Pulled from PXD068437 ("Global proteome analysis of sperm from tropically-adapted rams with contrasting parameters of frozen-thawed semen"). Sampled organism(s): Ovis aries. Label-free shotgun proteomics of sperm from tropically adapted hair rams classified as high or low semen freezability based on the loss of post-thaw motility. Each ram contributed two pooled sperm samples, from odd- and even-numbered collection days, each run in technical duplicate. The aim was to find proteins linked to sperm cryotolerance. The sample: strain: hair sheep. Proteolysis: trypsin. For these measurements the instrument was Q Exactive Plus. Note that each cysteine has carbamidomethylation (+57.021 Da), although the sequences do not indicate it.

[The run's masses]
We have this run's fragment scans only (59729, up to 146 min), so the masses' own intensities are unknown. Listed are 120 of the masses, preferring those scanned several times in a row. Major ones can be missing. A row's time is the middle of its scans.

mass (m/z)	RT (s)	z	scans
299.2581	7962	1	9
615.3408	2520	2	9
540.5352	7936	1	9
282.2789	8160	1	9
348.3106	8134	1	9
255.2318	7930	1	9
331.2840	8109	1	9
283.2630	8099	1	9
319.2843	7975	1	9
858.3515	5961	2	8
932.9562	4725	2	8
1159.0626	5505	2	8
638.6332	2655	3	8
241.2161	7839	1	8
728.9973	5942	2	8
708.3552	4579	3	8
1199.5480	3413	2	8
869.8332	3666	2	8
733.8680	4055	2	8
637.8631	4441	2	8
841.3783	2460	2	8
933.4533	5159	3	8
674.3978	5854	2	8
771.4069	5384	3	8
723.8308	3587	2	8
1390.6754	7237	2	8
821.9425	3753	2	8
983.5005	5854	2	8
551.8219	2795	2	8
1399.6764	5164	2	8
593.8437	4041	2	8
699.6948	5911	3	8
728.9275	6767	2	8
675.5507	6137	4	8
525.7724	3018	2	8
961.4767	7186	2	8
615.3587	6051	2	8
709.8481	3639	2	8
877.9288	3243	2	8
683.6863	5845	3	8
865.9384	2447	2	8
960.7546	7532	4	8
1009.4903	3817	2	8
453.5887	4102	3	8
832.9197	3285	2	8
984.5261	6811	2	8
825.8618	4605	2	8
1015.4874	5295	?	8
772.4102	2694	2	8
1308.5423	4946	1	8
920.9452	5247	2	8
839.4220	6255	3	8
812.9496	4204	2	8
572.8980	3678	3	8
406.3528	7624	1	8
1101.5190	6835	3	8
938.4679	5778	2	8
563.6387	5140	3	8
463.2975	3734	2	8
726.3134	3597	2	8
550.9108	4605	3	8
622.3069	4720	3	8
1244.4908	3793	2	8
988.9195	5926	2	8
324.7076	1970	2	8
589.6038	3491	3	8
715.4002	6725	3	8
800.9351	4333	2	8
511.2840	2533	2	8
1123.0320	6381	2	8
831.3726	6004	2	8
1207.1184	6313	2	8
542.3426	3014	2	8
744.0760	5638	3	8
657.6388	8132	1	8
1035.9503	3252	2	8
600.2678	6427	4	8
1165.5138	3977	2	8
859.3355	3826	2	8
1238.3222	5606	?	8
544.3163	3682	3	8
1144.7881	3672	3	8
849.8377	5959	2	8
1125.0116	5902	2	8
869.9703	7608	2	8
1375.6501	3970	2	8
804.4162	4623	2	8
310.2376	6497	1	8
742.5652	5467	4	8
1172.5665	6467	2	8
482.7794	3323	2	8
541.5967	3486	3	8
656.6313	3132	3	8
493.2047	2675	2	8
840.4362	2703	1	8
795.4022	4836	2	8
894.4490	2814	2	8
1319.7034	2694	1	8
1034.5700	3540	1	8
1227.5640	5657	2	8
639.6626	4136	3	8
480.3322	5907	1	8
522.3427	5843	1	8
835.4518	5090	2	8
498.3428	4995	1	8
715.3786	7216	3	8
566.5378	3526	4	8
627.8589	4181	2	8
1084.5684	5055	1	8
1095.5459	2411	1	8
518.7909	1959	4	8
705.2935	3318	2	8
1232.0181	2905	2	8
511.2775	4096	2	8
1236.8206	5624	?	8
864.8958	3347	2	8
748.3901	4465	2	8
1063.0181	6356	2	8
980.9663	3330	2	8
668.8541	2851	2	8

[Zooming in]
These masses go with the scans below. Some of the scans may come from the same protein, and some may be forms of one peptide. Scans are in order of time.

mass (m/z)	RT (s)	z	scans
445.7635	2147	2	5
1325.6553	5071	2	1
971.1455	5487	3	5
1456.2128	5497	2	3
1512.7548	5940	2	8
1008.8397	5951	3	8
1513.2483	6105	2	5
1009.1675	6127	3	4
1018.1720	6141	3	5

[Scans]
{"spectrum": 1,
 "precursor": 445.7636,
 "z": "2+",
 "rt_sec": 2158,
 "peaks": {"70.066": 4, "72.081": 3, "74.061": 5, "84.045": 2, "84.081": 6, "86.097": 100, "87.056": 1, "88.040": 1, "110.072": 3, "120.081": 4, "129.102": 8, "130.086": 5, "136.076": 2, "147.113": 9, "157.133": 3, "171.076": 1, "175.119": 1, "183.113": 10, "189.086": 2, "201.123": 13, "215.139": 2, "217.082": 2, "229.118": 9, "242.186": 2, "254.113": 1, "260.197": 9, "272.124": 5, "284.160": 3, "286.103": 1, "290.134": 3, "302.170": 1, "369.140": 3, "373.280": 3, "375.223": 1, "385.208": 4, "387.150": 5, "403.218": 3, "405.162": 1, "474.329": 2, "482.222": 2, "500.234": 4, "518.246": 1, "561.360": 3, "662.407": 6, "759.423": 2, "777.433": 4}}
Putative peptide: LDTSTLLK, probability 99%
Protein: Uncharacterized protein (LOC101113728, A0AC11ESM5)
Peak annotations:
- immonium L/I, 86.10
- a2, 201.12
- y1, 147.11
- y2, 260.20
- b2, 229.12
- y1-H2O, 129.10
- immonium K-NH3, 84.08
- y6, 662.41
- immonium T, 74.06
- y1-NH3, 130.09
- internal TST-H2O, 272.12
- y7, 777.43
- b5-H2O, 500.23
- y3, 373.28
- internal TST, 290.13
- internal TSTL, 403.22
- y5, 561.36
- internal TL, 215.14
- internal DT, 217.08
- y4, 474.33
- y7-H2O, 759.42
- internal TS, 189.09
- y2-H2O, 242.19
- a3, 302.17
- internal DTST, 405.16
- b5, 518.25
- immonium D, 88.04
- internal TS-H2O, 171.08

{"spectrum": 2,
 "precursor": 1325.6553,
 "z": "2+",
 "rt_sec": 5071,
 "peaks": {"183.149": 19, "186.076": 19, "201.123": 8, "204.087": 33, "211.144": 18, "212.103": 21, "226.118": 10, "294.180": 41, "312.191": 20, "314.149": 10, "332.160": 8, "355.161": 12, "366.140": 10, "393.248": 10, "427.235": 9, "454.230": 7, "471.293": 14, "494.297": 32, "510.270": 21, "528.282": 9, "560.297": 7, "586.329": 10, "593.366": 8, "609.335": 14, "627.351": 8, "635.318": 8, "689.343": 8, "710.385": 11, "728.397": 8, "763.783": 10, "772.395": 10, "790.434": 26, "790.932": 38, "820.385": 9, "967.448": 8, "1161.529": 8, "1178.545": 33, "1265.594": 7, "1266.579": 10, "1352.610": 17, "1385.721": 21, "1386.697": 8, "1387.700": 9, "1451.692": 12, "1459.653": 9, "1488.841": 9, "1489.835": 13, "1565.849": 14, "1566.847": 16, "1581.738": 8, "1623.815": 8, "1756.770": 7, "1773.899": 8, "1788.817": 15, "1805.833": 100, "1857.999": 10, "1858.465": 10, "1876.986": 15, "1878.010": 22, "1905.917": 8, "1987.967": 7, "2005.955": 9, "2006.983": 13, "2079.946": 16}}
Putative peptide: SFPITVTVPQEVSSPNFMENVAEK, probability 90%
Protein: Uncharacterized protein (LOC101113728, A0AC11ESM5)
Peak annotations:
- y16, 1805.83
- internal PIT-H2O, 294.18
- y10, 1178.55
- b13, 1385.72
- internal PIT, 312.19
- y12, 1352.61
- y16-NH3, 1788.82
- y13, 1451.69
- internal PQE, 355.16
- b3-H2O, 314.15
- y18, 2005.96
- b5-H2O, 528.28
- b4-H2O, 427.24
- y7, 820.39
- b3, 332.16
- y8, 967.45
- y10-NH3, 1161.53
- b6-H2O, 627.35
- b7-H2O, 728.40
- y6, 689.34
- y5, 560.30
- y11, 1265.59
- y18-H2O, 1987.97
- internal VPQE, 454.23

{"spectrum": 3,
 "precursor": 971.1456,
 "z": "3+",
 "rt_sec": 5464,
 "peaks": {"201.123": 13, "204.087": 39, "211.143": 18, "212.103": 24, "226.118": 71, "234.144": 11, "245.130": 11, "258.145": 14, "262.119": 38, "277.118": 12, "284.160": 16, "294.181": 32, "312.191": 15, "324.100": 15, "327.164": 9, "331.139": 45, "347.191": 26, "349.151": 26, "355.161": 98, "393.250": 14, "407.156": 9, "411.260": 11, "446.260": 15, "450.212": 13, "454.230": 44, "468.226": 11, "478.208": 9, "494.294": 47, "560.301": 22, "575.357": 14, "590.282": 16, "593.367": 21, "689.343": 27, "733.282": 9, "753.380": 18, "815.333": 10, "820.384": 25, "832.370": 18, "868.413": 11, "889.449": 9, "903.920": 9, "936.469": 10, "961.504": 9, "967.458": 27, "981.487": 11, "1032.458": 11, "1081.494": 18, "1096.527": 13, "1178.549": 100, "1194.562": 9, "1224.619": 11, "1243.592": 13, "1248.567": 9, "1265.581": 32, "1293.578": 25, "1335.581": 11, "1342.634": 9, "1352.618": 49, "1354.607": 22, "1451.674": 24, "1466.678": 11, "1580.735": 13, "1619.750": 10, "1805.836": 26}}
Compared with scan 2, the neutral mass is about 261.12 Da heavier. Shared peaks include scan 2's y6, y7, y8, y10, y11, y12, y13 and y16.
Putative peptide: FNSFPITVTVPQEVSSPNFMENVAEK, probability 99%
Protein: Uncharacterized protein (LOC101113728, A0AC11ESM5)
Peak annotations:
- y10, 1178.55
- internal PQE, 355.16
- internal PQ, 226.12
- y12, 1352.62
- b3-H2O, 331.14
- internal VPQE, 454.23
- b2, 262.12
- y11, 1265.58
- internal PIT-H2O, 294.18
- y8, 967.46
- y6, 689.34
- b3, 349.15
- y3, 347.19
- y16, 1805.84
- y7, 820.38
- internal PN, 212.10
- y13, 1451.67
- y5, 560.30
- internal PI, 211.14
- y9, 1081.49
- y4, 446.26
- internal PIT, 312.19
- y2-H2O, 258.15
- y14, 1580.74
- internal TV, 201.12
- internal PITV, 411.26
- internal FP, 245.13
- y12-NH3, 1335.58
- b4-H2O, 478.21
- y11-NH3, 1248.57
- b8-NH3, 889.45

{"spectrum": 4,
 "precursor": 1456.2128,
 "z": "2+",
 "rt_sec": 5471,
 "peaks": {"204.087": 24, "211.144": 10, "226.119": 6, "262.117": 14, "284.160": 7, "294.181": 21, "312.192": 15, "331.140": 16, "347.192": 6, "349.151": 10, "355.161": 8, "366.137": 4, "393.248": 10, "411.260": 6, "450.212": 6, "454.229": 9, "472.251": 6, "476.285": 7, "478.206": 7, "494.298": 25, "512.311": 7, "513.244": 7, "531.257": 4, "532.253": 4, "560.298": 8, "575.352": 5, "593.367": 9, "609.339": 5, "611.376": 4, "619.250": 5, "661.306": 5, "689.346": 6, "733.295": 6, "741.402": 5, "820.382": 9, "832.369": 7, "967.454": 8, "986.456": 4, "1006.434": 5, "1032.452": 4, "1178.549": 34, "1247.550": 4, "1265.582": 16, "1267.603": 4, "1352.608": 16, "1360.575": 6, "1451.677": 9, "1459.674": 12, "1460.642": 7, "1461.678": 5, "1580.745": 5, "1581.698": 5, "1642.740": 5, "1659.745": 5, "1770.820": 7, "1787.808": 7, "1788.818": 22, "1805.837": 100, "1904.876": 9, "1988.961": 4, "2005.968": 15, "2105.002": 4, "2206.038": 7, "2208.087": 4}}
Same neutral mass as scan 3, at another charge and at about the same time. Shared peaks include that scan's y7, y8, y10, y11, y12, y13, y14 and y16.
Putative peptide: FNSFPITVTVPQEVSSPNFMENVAEK, probability 99%
Protein: Uncharacterized protein (LOC101113728, A0AC11ESM5)
Peak annotations:
- y16, 1805.84
- y10, 1178.55
- y16-NH3, 1788.82
- internal PIT-H2O, 294.18
- b3-H2O, 331.14
- y11, 1265.58
- y12, 1352.61
- y18, 2005.97
- internal PIT, 312.19
- b2, 262.12
- internal PI, 211.14
- b3, 349.15
- y13, 1451.68
- y17, 1904.88
- internal VPQE, 454.23
- y7, 820.38
- y5, 560.30
- y8, 967.45
- internal PQE, 355.16
- internal PITVT, 512.31
- y20, 2206.04
- b4-H2O, 478.21
- y16-H2O, 1787.81
- internal PITV, 411.26
- y6, 689.35
- y3, 347.19
- internal PNFMEN, 733.30
- internal PQ, 226.12
- y14, 1580.75
- internal PNFME, 619.25
- internal PITVTV, 611.38
- y18-NH3, 1988.96
- y11-H2O, 1247.55
- y19, 2105.00

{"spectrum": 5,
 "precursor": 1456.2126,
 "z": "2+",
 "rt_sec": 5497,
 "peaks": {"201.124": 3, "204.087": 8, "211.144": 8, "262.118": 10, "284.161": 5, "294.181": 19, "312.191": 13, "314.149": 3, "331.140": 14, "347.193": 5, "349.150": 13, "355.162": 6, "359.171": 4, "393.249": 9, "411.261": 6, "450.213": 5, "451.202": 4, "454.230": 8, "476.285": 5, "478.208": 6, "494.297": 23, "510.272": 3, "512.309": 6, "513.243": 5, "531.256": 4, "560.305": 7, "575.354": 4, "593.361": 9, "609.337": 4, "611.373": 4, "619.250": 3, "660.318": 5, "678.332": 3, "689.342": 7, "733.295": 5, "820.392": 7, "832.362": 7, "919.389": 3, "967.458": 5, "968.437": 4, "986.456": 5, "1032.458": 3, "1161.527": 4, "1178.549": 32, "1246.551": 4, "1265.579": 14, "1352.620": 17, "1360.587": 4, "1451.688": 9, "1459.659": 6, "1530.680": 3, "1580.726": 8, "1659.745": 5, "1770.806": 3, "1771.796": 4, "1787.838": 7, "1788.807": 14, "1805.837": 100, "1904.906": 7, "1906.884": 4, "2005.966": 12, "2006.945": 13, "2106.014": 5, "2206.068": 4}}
Same precursor as scan 4 and at about the same time. The peaks in common include that scan's y11, y12, y13, y14, y16, y17, y18 and y20.
Putative peptide: FNSFPITVTVPQEVSSPNFMENVAEK, probability 99%
Protein: Uncharacterized protein (LOC101113728, A0AC11ESM5)
Peak annotations:
- y16, 1805.84
- y10, 1178.55
- internal PIT-H2O, 294.18
- y12, 1352.62
- y16-NH3, 1788.81
- y11, 1265.58
- b3-H2O, 331.14
- internal PIT, 312.19
- b3, 349.15
- y18, 2005.97
- b2, 262.12
- y13, 1451.69
- y14, 1580.73
- internal PI, 211.14
- internal VPQE, 454.23
- y16-H2O, 1787.84
- y5, 560.31
- y6, 689.34
- y17, 1904.91
- y7, 820.39
- internal PITV, 411.26
- internal PITVT, 512.31
- b4-H2O, 478.21
- internal PQE, 355.16
- internal PNFMEN, 733.30
- y8, 967.46
- y3, 347.19
- y10-NH3, 1161.53
- internal PNF, 359.17
- internal PITVTV, 611.37
- y20, 2206.07
- internal TV, 201.12

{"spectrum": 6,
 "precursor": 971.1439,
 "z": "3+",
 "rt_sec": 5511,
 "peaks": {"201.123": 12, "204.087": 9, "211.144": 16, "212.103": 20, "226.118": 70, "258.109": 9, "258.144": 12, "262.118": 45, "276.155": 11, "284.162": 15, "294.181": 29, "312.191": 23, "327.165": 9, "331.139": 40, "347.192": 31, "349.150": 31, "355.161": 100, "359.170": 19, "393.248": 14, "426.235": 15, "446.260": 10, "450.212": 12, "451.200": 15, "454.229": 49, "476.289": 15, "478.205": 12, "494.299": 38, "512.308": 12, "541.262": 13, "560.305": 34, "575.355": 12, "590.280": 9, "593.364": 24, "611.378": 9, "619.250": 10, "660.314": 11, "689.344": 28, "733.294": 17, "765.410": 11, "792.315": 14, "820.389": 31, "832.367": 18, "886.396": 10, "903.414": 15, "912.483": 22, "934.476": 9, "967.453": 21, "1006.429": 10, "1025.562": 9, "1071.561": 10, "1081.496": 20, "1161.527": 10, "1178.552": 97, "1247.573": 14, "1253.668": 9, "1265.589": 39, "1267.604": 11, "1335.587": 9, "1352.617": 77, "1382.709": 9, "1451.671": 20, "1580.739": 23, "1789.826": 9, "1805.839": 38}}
Same neutral mass as scan 5, at another charge and at about the same time. Shared peaks include scan 5's y7, y8, y10, y11, y12, y13, y14 and y16.
Putative peptide: FNSFPITVTVPQEVSSPNFMENVAEK, probability 99%
Protein: Uncharacterized protein (LOC101113728, A0AC11ESM5)
Peak annotations:
- internal PQE, 355.16
- y10, 1178.55
- y12, 1352.62
- internal PQ, 226.12
- internal VPQE, 454.23
- b2, 262.12
- b3-H2O, 331.14
- y11, 1265.59
- y16, 1805.84
- y5, 560.31
- y3, 347.19
- b3, 349.15
- y7, 820.39
- internal PIT-H2O, 294.18
- y6, 689.34
- y14, 1580.74
- internal PIT, 312.19
- y8, 967.45
- y13, 1451.67
- internal PN, 212.10
- y9, 1081.50
- internal PNF, 359.17
- internal PNFMEN, 733.29
- internal PI, 211.14
- internal TVPQ, 426.24
- y16 2+, 903.41
- y11-H2O, 1247.57
- internal PQEVS, 541.26
- internal PITVT, 512.31
- internal TV, 201.12
- y2-H2O, 258.14
- b4-H2O, 478.21
- y2, 276.16
- y10-NH3, 1161.53
- y4, 446.26
- internal PNFME, 619.25
- internal PITVTV, 611.38
- internal QE, 258.11
- y12-NH3, 1335.59

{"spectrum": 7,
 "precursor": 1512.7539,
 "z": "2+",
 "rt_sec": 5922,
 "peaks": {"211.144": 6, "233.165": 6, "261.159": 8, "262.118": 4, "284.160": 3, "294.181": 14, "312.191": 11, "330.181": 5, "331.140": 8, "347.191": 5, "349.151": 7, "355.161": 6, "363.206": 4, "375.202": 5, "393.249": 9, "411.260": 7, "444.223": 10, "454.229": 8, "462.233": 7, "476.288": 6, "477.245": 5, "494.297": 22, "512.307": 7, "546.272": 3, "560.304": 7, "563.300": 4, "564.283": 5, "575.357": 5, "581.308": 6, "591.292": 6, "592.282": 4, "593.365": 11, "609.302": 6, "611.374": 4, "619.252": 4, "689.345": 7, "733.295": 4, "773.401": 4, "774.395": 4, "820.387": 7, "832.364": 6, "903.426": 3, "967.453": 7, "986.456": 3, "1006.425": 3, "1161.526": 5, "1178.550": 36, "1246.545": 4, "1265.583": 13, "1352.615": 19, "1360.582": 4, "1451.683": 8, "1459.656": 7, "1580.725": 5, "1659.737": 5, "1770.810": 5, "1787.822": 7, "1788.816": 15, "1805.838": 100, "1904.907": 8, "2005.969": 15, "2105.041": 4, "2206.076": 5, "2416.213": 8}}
Against scan 3, the neutral mass is about 113.08 Da heavier. The peaks in common include scan 3's y7, y8, y10, y11, y12, y13, y14 and y16. Moved by the same mass: that scan's b2 to 375.20 (b3 here), b3 to 462.23 (b4 here).
Putative peptide: LFNSFPITVTVPQEVSSPNFMENVAEK, probability 99%
Protein: Uncharacterized protein (LOC101113728, A0AC11ESM5)
Peak annotations:
- y16, 1805.84
- y10, 1178.55
- y12, 1352.62
- y16-NH3, 1788.82
- y18, 2005.97
- internal PIT-H2O, 294.18
- y11, 1265.58
- internal PIT, 312.19
- b4-H2O, 444.22
- internal FNS-H2O, 331.14
- y13, 1451.68
- y22, 2416.21
- y17, 1904.91
- internal VPQE, 454.23
- b2, 261.16
- y6, 689.35
- internal FNS, 349.15
- b4, 462.23
- y16-H2O, 1787.82
- internal PITVT, 512.31
- y5, 560.30
- y7, 820.39
- y8, 967.45
- internal PITV, 411.26
- internal PI, 211.14
- b5-H2O, 591.29
- b5, 609.30
- internal PQE, 355.16
- a2, 233.17
- a5, 581.31
- y14, 1580.73
- b3, 375.20
- y3, 347.19
- y20, 2206.08
- y10-NH3, 1161.53
- b5-NH3, 592.28
- internal PNFMEN, 733.30
- internal PITVTV, 611.37
- internal PNFME, 619.25
- internal FN, 262.12
- y16 2+, 903.43

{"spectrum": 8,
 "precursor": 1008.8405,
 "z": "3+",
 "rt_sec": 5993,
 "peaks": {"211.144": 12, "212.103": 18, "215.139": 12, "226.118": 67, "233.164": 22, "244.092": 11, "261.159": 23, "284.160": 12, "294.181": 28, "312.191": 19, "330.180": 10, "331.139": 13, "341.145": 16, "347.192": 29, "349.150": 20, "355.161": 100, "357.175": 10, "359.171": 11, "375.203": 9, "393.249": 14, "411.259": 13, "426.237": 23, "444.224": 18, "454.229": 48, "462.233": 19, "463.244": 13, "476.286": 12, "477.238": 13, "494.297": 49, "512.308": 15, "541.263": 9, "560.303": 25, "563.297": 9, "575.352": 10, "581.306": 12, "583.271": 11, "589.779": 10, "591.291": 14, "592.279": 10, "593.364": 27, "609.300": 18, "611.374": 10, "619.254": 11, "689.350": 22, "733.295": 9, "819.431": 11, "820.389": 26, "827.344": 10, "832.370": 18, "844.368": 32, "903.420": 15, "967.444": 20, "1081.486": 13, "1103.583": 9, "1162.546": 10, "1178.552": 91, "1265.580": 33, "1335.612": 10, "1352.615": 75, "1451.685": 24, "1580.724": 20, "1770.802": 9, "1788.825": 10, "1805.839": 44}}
Same neutral mass as scan 7, in a different charge state. Shared peaks include that scan's y8, y10, y11, y12, y13, y14, y16 and y16 2+.
Putative peptide: LFNSFPITVTVPQEVSSPNFMENVAEK, probability 99%
Protein: Uncharacterized protein (LOC101113728, A0AC11ESM5)
Peak annotations:
- internal PQE, 355.16
- y10, 1178.55
- y12, 1352.62
- internal PQ, 226.12
- internal VPQE, 454.23
- y16, 1805.84
- y11, 1265.58
- y3, 347.19
- internal PIT-H2O, 294.18
- y7, 820.39
- y5, 560.30
- y13, 1451.69
- b2, 261.16
- internal TVPQ, 426.24
- a2, 233.16
- y6, 689.35
- y8, 967.44
- internal FNS, 349.15
- y14, 1580.72
- internal PIT, 312.19
- b4, 462.23
- b4-H2O, 444.22
- b5, 609.30
- internal PN, 212.10
- internal PITVT, 512.31
- y16 2+, 903.42
- b5-H2O, 591.29
- y9, 1081.49
- internal PITV, 411.26
- internal FNS-H2O, 331.14
- a5, 581.31
- internal PI, 211.14
- internal IT, 215.14
- b7, 819.43
- internal PNF, 359.17
- internal EN, 244.09
- internal PNFME, 619.25
- y16-NH3, 1788.83
- y10 2+, 589.78
- internal QEV, 357.18
- b5-NH3, 592.28
- internal PITVTV, 611.37
- internal PNFMEN, 733.30
- internal PQEVS, 541.26
- b10-NH3, 1103.58
- b3, 375.20

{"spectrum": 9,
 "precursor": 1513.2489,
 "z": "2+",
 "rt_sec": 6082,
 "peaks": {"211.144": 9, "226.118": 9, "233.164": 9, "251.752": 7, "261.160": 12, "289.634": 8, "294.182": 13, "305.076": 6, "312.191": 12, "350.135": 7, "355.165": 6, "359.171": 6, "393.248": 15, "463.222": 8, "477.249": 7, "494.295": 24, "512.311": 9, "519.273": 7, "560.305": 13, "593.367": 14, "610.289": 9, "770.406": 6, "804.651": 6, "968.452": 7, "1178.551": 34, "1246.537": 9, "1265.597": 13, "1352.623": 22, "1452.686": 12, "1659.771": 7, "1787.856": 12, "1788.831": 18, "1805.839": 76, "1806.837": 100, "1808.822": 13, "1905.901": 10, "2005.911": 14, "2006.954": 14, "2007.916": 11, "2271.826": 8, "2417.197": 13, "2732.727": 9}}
Compared with scan 8, the neutral mass is about 0.98 Da heavier. The peaks in common include that scan's b2, y5, y10, y11 and y12. Moved by the same mass: that scan's y16 to 1806.84.
Putative peptide: LFNSFPITVTVPQ(deam)EVSSPNFMENVAEK, probability 50% / LFN(deam)SFPITVTVPQEVSSPNFMENVAEK, probability 30% / something unlisted, probability 20%
The site of the modification is ambiguous.
Protein: Uncharacterized protein (LOC101113728, A0AC11ESM5), if the peptide is right
Peak annotations, assuming the first:
- y16, 1806.84
- y10, 1178.55
- y12, 1352.62
- y16-H2O, 1788.83
- y18, 2006.95
- y22, 2417.20
- y5, 560.31
- internal PIT-H2O, 294.18
- y11, 1265.60
- internal PIT, 312.19
- b2, 261.16
- y17, 1905.90
- internal PI, 211.14
- a2, 233.16
- internal PITVT, 512.31
- internal PNF, 359.17

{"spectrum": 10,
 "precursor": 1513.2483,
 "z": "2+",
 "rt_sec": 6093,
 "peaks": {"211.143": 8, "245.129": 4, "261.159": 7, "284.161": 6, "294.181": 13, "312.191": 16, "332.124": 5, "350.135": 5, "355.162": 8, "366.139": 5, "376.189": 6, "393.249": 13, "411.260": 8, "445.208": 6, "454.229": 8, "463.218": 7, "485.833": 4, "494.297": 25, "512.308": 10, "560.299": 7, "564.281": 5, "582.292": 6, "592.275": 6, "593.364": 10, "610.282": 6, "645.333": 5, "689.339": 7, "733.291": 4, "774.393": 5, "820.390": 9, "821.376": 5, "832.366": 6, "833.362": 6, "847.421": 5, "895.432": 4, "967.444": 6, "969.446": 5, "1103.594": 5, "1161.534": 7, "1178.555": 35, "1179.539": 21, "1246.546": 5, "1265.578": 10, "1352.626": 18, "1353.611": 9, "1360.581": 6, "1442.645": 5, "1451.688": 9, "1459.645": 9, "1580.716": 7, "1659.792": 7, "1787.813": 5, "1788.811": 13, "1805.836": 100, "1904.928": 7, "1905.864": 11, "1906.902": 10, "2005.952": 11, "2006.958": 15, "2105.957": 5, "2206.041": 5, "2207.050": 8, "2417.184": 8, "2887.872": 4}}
Against scan 8, the neutral mass is about 0.98 Da heavier. Recurring here: that scan's y7, y8, y10, y11, y12, y13, y14 and y16. Shifted by that mass: that scan's b3 to 376.19, b4 to 463.22, b5 to 610.28.
Putative peptide: LFN(deam)SFPITVTVPQEVSSPNFMENVAEK, probability 98%
Protein: Uncharacterized protein (LOC101113728, A0AC11ESM5)
Peak annotations:
- y16, 1805.84
- y10, 1178.56
- y12, 1352.63
- internal PIT, 312.19
- y18 M+1, 2006.96
- y16-NH3, 1788.81
- internal PIT-H2O, 294.18
- y18, 2005.95
- y11, 1265.58
- internal PITVT, 512.31
- y7, 820.39
- y13, 1451.69
- internal PITV, 411.26
- internal PQE, 355.16
- internal PI, 211.14
- y20 M+1, 2207.05
- internal VPQE, 454.23
- y6, 689.34
- y10-NH3, 1161.53
- b4, 463.22
- y5, 560.30
- y14, 1580.72
- y17, 1904.93
- b2, 261.16
- b5-H2O, 592.28
- a5, 582.29
- b5, 610.28
- b4-H2O, 445.21
- b3, 376.19
- y8, 967.44
- y16-H2O, 1787.81
- b10-H2O, 1103.59
- y20, 2206.04
- internal FN(deam)S-H2O, 332.12
- internal FN(deam)S, 350.14
- internal FP, 245.13

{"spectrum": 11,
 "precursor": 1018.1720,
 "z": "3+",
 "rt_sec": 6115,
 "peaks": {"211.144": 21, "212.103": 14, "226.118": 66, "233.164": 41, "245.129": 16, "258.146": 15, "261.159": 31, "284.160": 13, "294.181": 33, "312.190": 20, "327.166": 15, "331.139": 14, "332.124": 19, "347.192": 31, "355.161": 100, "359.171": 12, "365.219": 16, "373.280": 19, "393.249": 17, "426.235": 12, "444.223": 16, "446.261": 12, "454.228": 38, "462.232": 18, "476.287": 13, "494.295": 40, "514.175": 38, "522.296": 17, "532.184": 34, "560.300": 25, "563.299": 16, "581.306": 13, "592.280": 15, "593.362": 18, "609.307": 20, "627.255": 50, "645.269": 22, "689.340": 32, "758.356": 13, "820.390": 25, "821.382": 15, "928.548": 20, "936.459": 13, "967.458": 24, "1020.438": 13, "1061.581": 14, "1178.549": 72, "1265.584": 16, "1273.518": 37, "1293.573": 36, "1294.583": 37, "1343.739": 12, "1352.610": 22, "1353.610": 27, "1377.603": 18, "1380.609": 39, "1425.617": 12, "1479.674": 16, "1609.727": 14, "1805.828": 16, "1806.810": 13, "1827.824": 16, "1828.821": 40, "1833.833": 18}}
Compared with scan 8, the neutral mass is about 27.99 Da heavier. Recurring here: that scan's b4, b5, y3, y5, y6, y7, y8 and y10. Shifted by that mass: that scan's y11 to 1293.57, y12 to 1380.61, y13 to 1479.67, y16 to 1833.83.
Putative peptide: LFNSFPITVTVPQEVSS(fo)PNFMENVAEK, probability 60% / LFNSFPITVTVPQEVS(fo)SPNFMENVAEK, probability 30%
The site of the modification is ambiguous.
Protein: Uncharacterized protein (LOC101113728, A0AC11ESM5)
Peak annotations, assuming the first:
- internal PQE, 355.16
- y10, 1178.55
- a2, 233.16
- y12, 1380.61
- internal VPQE, 454.23
- y11 M+1, 1294.58
- y11, 1293.57
- internal PIT-H2O, 294.18
- y6, 689.34
- b2, 261.16
- y3, 347.19
- y7, 820.39
- y5, 560.30
- y8, 967.46
- b5, 609.31
- internal PIT, 312.19
- y16, 1833.83
- b4, 462.23
- b4-H2O, 444.22
- y13, 1479.67
- y2-H2O, 258.15
- b5-NH3, 592.28
- a5, 581.31
- y4, 446.26
- internal TVPQ, 426.24
- internal PNF, 359.17

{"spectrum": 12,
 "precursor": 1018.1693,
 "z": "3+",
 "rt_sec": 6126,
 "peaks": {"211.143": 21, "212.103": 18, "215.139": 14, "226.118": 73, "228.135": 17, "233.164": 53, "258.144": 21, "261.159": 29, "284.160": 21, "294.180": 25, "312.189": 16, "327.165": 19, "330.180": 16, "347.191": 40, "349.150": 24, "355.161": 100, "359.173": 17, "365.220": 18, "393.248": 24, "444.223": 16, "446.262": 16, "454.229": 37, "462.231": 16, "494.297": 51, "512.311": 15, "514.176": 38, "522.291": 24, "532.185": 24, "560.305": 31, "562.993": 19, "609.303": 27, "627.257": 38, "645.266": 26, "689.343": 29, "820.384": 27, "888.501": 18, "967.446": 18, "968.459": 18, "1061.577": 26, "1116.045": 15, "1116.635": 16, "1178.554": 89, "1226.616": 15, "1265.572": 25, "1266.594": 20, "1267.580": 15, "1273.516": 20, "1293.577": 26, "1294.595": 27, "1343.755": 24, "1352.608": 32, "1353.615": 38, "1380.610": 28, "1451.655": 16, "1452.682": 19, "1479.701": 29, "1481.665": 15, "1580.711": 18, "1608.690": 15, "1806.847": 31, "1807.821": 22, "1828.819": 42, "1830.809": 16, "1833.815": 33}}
Putative peptide: LFNSFPITVTVPQEVSS(fo)PNFMENVAEK, probability 30% / LFNSFPITVTVPQEVS(fo)SPNFMENVAEK, probability 20% / LFNSFPIT(fo)VTVPQEVSSPNFMENVAEK, probability 15% / LFNSFPITVT(fo)VPQEVSSPNFMENVAEK, probability 15% / something unlisted, probability 20%
The site of the modification is ambiguous.
Protein: Uncharacterized protein (LOC101113728, A0AC11ESM5), if the peptide is right
Peak annotations, assuming the first:
- internal PQE, 355.16
- y10, 1178.55
- a2, 233.16
- y3, 347.19
- internal VPQE, 454.23
- y16, 1833.82
- y5, 560.31
- y13, 1479.70
- b2, 261.16
- y6, 689.34
- y12, 1380.61
- b5, 609.30
- y7, 820.38
- y11, 1293.58
- internal PIT-H2O, 294.18
- internal FNS, 349.15
- y2-H2O, 258.14
- y8, 967.45
- y4, 446.26
- internal PIT, 312.19
- b4-H2O, 444.22
- b4, 462.23
- y14, 1608.69

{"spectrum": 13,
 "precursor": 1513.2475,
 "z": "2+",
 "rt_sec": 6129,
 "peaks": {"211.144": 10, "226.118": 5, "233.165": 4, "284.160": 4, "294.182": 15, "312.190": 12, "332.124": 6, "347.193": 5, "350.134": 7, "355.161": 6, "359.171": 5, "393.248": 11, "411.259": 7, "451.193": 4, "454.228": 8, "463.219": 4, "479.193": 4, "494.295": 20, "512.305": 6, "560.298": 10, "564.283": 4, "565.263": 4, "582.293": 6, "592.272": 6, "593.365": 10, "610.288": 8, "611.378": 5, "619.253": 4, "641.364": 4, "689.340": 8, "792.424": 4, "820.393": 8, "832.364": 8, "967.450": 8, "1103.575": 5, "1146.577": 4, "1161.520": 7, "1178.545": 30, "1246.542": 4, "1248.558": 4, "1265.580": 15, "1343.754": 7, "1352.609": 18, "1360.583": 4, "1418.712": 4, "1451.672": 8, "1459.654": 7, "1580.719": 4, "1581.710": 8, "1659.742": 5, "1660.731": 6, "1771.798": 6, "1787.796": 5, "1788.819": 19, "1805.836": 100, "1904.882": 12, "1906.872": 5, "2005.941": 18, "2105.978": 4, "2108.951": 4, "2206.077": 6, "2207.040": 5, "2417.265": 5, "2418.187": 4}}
The same precursor as scan 10. Recurring here: that scan's y8, y10, y11, y12, y13, y14, y16 and y18.
Putative peptide: LFN(deam)SFPITVTVPQEVSSPNFMENVAEK, probability 95%
Protein: Uncharacterized protein (LOC101113728, A0AC11ESM5)
Peak annotations:
- y16, 1805.84
- y10, 1178.55
- y16-NH3, 1788.82
- y12, 1352.61
- y18, 2005.94
- internal PIT-H2O, 294.18
- y11, 1265.58
- y17, 1904.88
- internal PIT, 312.19
- y5, 560.30
- internal PI, 211.14
- internal VPQE, 454.23
- b5, 610.29
- y6, 689.34
- y7, 820.39
- y8, 967.45
- y13, 1451.67
- y14 M+1, 1581.71
- internal FN(deam)S, 350.13
- internal PITV, 411.26
- y10-NH3, 1161.52
- b20, 2206.08
- b5-H2O, 592.27
- internal FN(deam)S-H2O, 332.12
- internal PITVT, 512.31
- internal PQE, 355.16
- a5, 582.29
- y3, 347.19
- y16-H2O, 1787.80
- b10-H2O, 1103.58
- internal PNF, 359.17
- internal PQ, 226.12
- y14, 1580.72
- b4, 463.22
- internal PNFME, 619.25
- a2, 233.17
- y11-NH3, 1248.56

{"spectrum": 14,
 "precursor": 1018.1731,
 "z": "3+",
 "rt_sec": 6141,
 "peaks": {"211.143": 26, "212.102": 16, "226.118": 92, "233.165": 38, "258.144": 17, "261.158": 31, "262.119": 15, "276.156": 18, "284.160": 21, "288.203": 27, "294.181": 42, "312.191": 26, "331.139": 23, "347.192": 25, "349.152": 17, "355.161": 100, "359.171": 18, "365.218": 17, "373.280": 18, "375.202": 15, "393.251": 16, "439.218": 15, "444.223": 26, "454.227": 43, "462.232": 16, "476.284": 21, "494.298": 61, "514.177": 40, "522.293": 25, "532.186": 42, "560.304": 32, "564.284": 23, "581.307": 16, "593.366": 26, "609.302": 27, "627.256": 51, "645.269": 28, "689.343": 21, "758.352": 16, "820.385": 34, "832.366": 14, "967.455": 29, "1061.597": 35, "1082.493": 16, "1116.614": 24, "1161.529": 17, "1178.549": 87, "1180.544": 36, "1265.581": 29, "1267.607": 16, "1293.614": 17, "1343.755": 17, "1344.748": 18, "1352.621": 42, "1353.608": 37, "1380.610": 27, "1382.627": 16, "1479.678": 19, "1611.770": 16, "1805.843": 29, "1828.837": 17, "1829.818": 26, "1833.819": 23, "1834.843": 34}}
Relative to scan 8, this peptide measures about 28.00 Da heavier. Shared peaks include that scan's b5, y3, y5, y6, y7, y8, y10 and y11. Moved by the same mass: that scan's y12 to 1380.61, y13 to 1479.68, y16 to 1833.82.
Putative peptide: LFNSFPITVTVPQEVS(fo)SPNFMENVAEK, probability 65% / LFNSFPIT(fo)VTVPQEVSSPNFMENVAEK, probability 10% / LFNSFPITVT(fo)VPQEVSSPNFMENVAEK, probability 5% / something unlisted, probability 20%
The site of the modification is ambiguous.
Protein: Uncharacterized protein (LOC101113728, A0AC11ESM5), if the peptide is right
Peak annotations, assuming the first:
- internal PQE, 355.16
- y10, 1178.55
- internal VPQE, 454.23
- internal PIT-H2O, 294.18
- a2, 233.17
- y7, 820.39
- y5, 560.30
- b2, 261.16
- y8, 967.46
- y11, 1265.58
- y12, 1380.61
- b5, 609.30
- b4-H2O, 444.22
- internal PIT, 312.19
- y3, 347.19
- internal FNS-H2O, 331.14
- y16, 1833.82
- y6, 689.34
- y13, 1479.68
- y2, 276.16
- internal PNF, 359.17
- internal FNS, 349.15
- y2-H2O, 258.14
- y10-NH3, 1161.53
- b4, 462.23
- a5, 581.31
- b3, 375.20

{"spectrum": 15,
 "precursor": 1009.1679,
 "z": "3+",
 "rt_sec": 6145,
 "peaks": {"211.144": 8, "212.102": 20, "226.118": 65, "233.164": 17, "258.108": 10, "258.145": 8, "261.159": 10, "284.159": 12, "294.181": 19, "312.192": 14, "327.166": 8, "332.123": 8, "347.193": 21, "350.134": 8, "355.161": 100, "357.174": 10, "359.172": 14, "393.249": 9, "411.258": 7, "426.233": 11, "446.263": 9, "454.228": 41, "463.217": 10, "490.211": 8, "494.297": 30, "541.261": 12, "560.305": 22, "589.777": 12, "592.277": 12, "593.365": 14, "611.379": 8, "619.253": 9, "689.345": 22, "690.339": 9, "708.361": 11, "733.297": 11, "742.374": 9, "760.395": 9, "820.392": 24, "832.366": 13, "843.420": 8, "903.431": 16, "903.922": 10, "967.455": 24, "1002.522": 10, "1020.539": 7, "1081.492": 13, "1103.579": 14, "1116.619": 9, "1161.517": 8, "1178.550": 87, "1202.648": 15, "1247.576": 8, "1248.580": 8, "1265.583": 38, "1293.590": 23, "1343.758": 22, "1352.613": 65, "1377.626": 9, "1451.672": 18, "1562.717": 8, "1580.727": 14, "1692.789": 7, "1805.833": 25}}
Same neutral mass as scan 10, in a different charge state. The peaks in common include that scan's y7, y8, y10, y11, y12, y13, y14 and y16.
Putative peptide: LFN(deam)SFPITVTVPQEVSSPNFMENVAEK, probability 95%
Protein: Uncharacterized protein (LOC101113728, A0AC11ESM5)
Peak annotations:
- internal PQE, 355.16
- y10, 1178.55
- internal PQ, 226.12
- y12, 1352.61
- internal VPQE, 454.23
- y11, 1265.58
- y16, 1805.83
- y8, 967.46
- y7, 820.39
- y6, 689.35
- y5, 560.31
- y3, 347.19
- internal PN, 212.10
- internal PIT-H2O, 294.18
- y13, 1451.67
- a2, 233.16
- y16 2+, 903.43
- b11-H2O, 1202.65
- internal PIT, 312.19
- internal PNF, 359.17
- y14, 1580.73
- b10-H2O, 1103.58
- y9, 1081.49
- y10 2+, 589.78
- internal PQEVS, 541.26
- b5-H2O, 592.28
- internal PNFMEN, 733.30
- internal TVPQ, 426.23
- b2, 261.16
- b4, 463.22
- b9-H2O, 1002.52
- internal QE, 258.11
- internal QEV, 357.17
- internal PNFME, 619.25
- y4, 446.26
- internal FN(deam)S-H2O, 332.12
- internal PITVTV, 611.38
- y2-H2O, 258.15
- y10-NH3, 1161.52
- internal PNFM, 490.21
- internal FN(deam)S, 350.13
- y11-H2O M+1, 1248.58
- y14-H2O, 1562.72
- internal PI, 211.14
- y11-H2O, 1247.58
- internal PITV, 411.26
- b9, 1020.54

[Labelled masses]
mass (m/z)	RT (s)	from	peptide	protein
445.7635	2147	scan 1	LDTSTLLK	Uncharacterized protein (A0AC11ESM5)
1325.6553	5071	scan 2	SFPITVTVPQEVSSPNFMENVAEK	Uncharacterized protein (A0AC11ESM5)
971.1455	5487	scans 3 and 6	FNSFPITVTVPQEVSSPNFMENVAEK	Uncharacterized protein (A0AC11ESM5)
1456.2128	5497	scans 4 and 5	FNSFPITVTVPQEVSSPNFMENVAEK	Uncharacterized protein (A0AC11ESM5)
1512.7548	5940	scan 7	LFNSFPITVTVPQEVSSPNFMENVAEK	Uncharacterized protein (A0AC11ESM5)
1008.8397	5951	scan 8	LFNSFPITVTVPQEVSSPNFMENVAEK	Uncharacterized protein (A0AC11ESM5)
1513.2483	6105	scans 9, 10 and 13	LFN(deam)SFPITVTVPQEVSSPNFMENVAEK	Uncharacterized protein (A0AC11ESM5)
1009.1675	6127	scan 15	LFN(deam)SFPITVTVPQEVSSPNFMENVAEK	Uncharacterized protein (A0AC11ESM5)
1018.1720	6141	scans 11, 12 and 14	LFNSFPITVTVPQEVS(fo)SPNFMENVAEK (uncertain)	Uncharacterized protein (A0AC11ESM5), if the peptide is right

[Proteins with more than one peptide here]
- Scans 1, 2, 3, 4, 5, 6, 7, 8, 10, 11, 13 and 15: 4 peptides of Uncharacterized protein (LOC101113728, A0AC11ESM5). These scans cover residues 476-483 and 532-558 of its 570 residues. Scans 9, 12 and 14 may belong here too.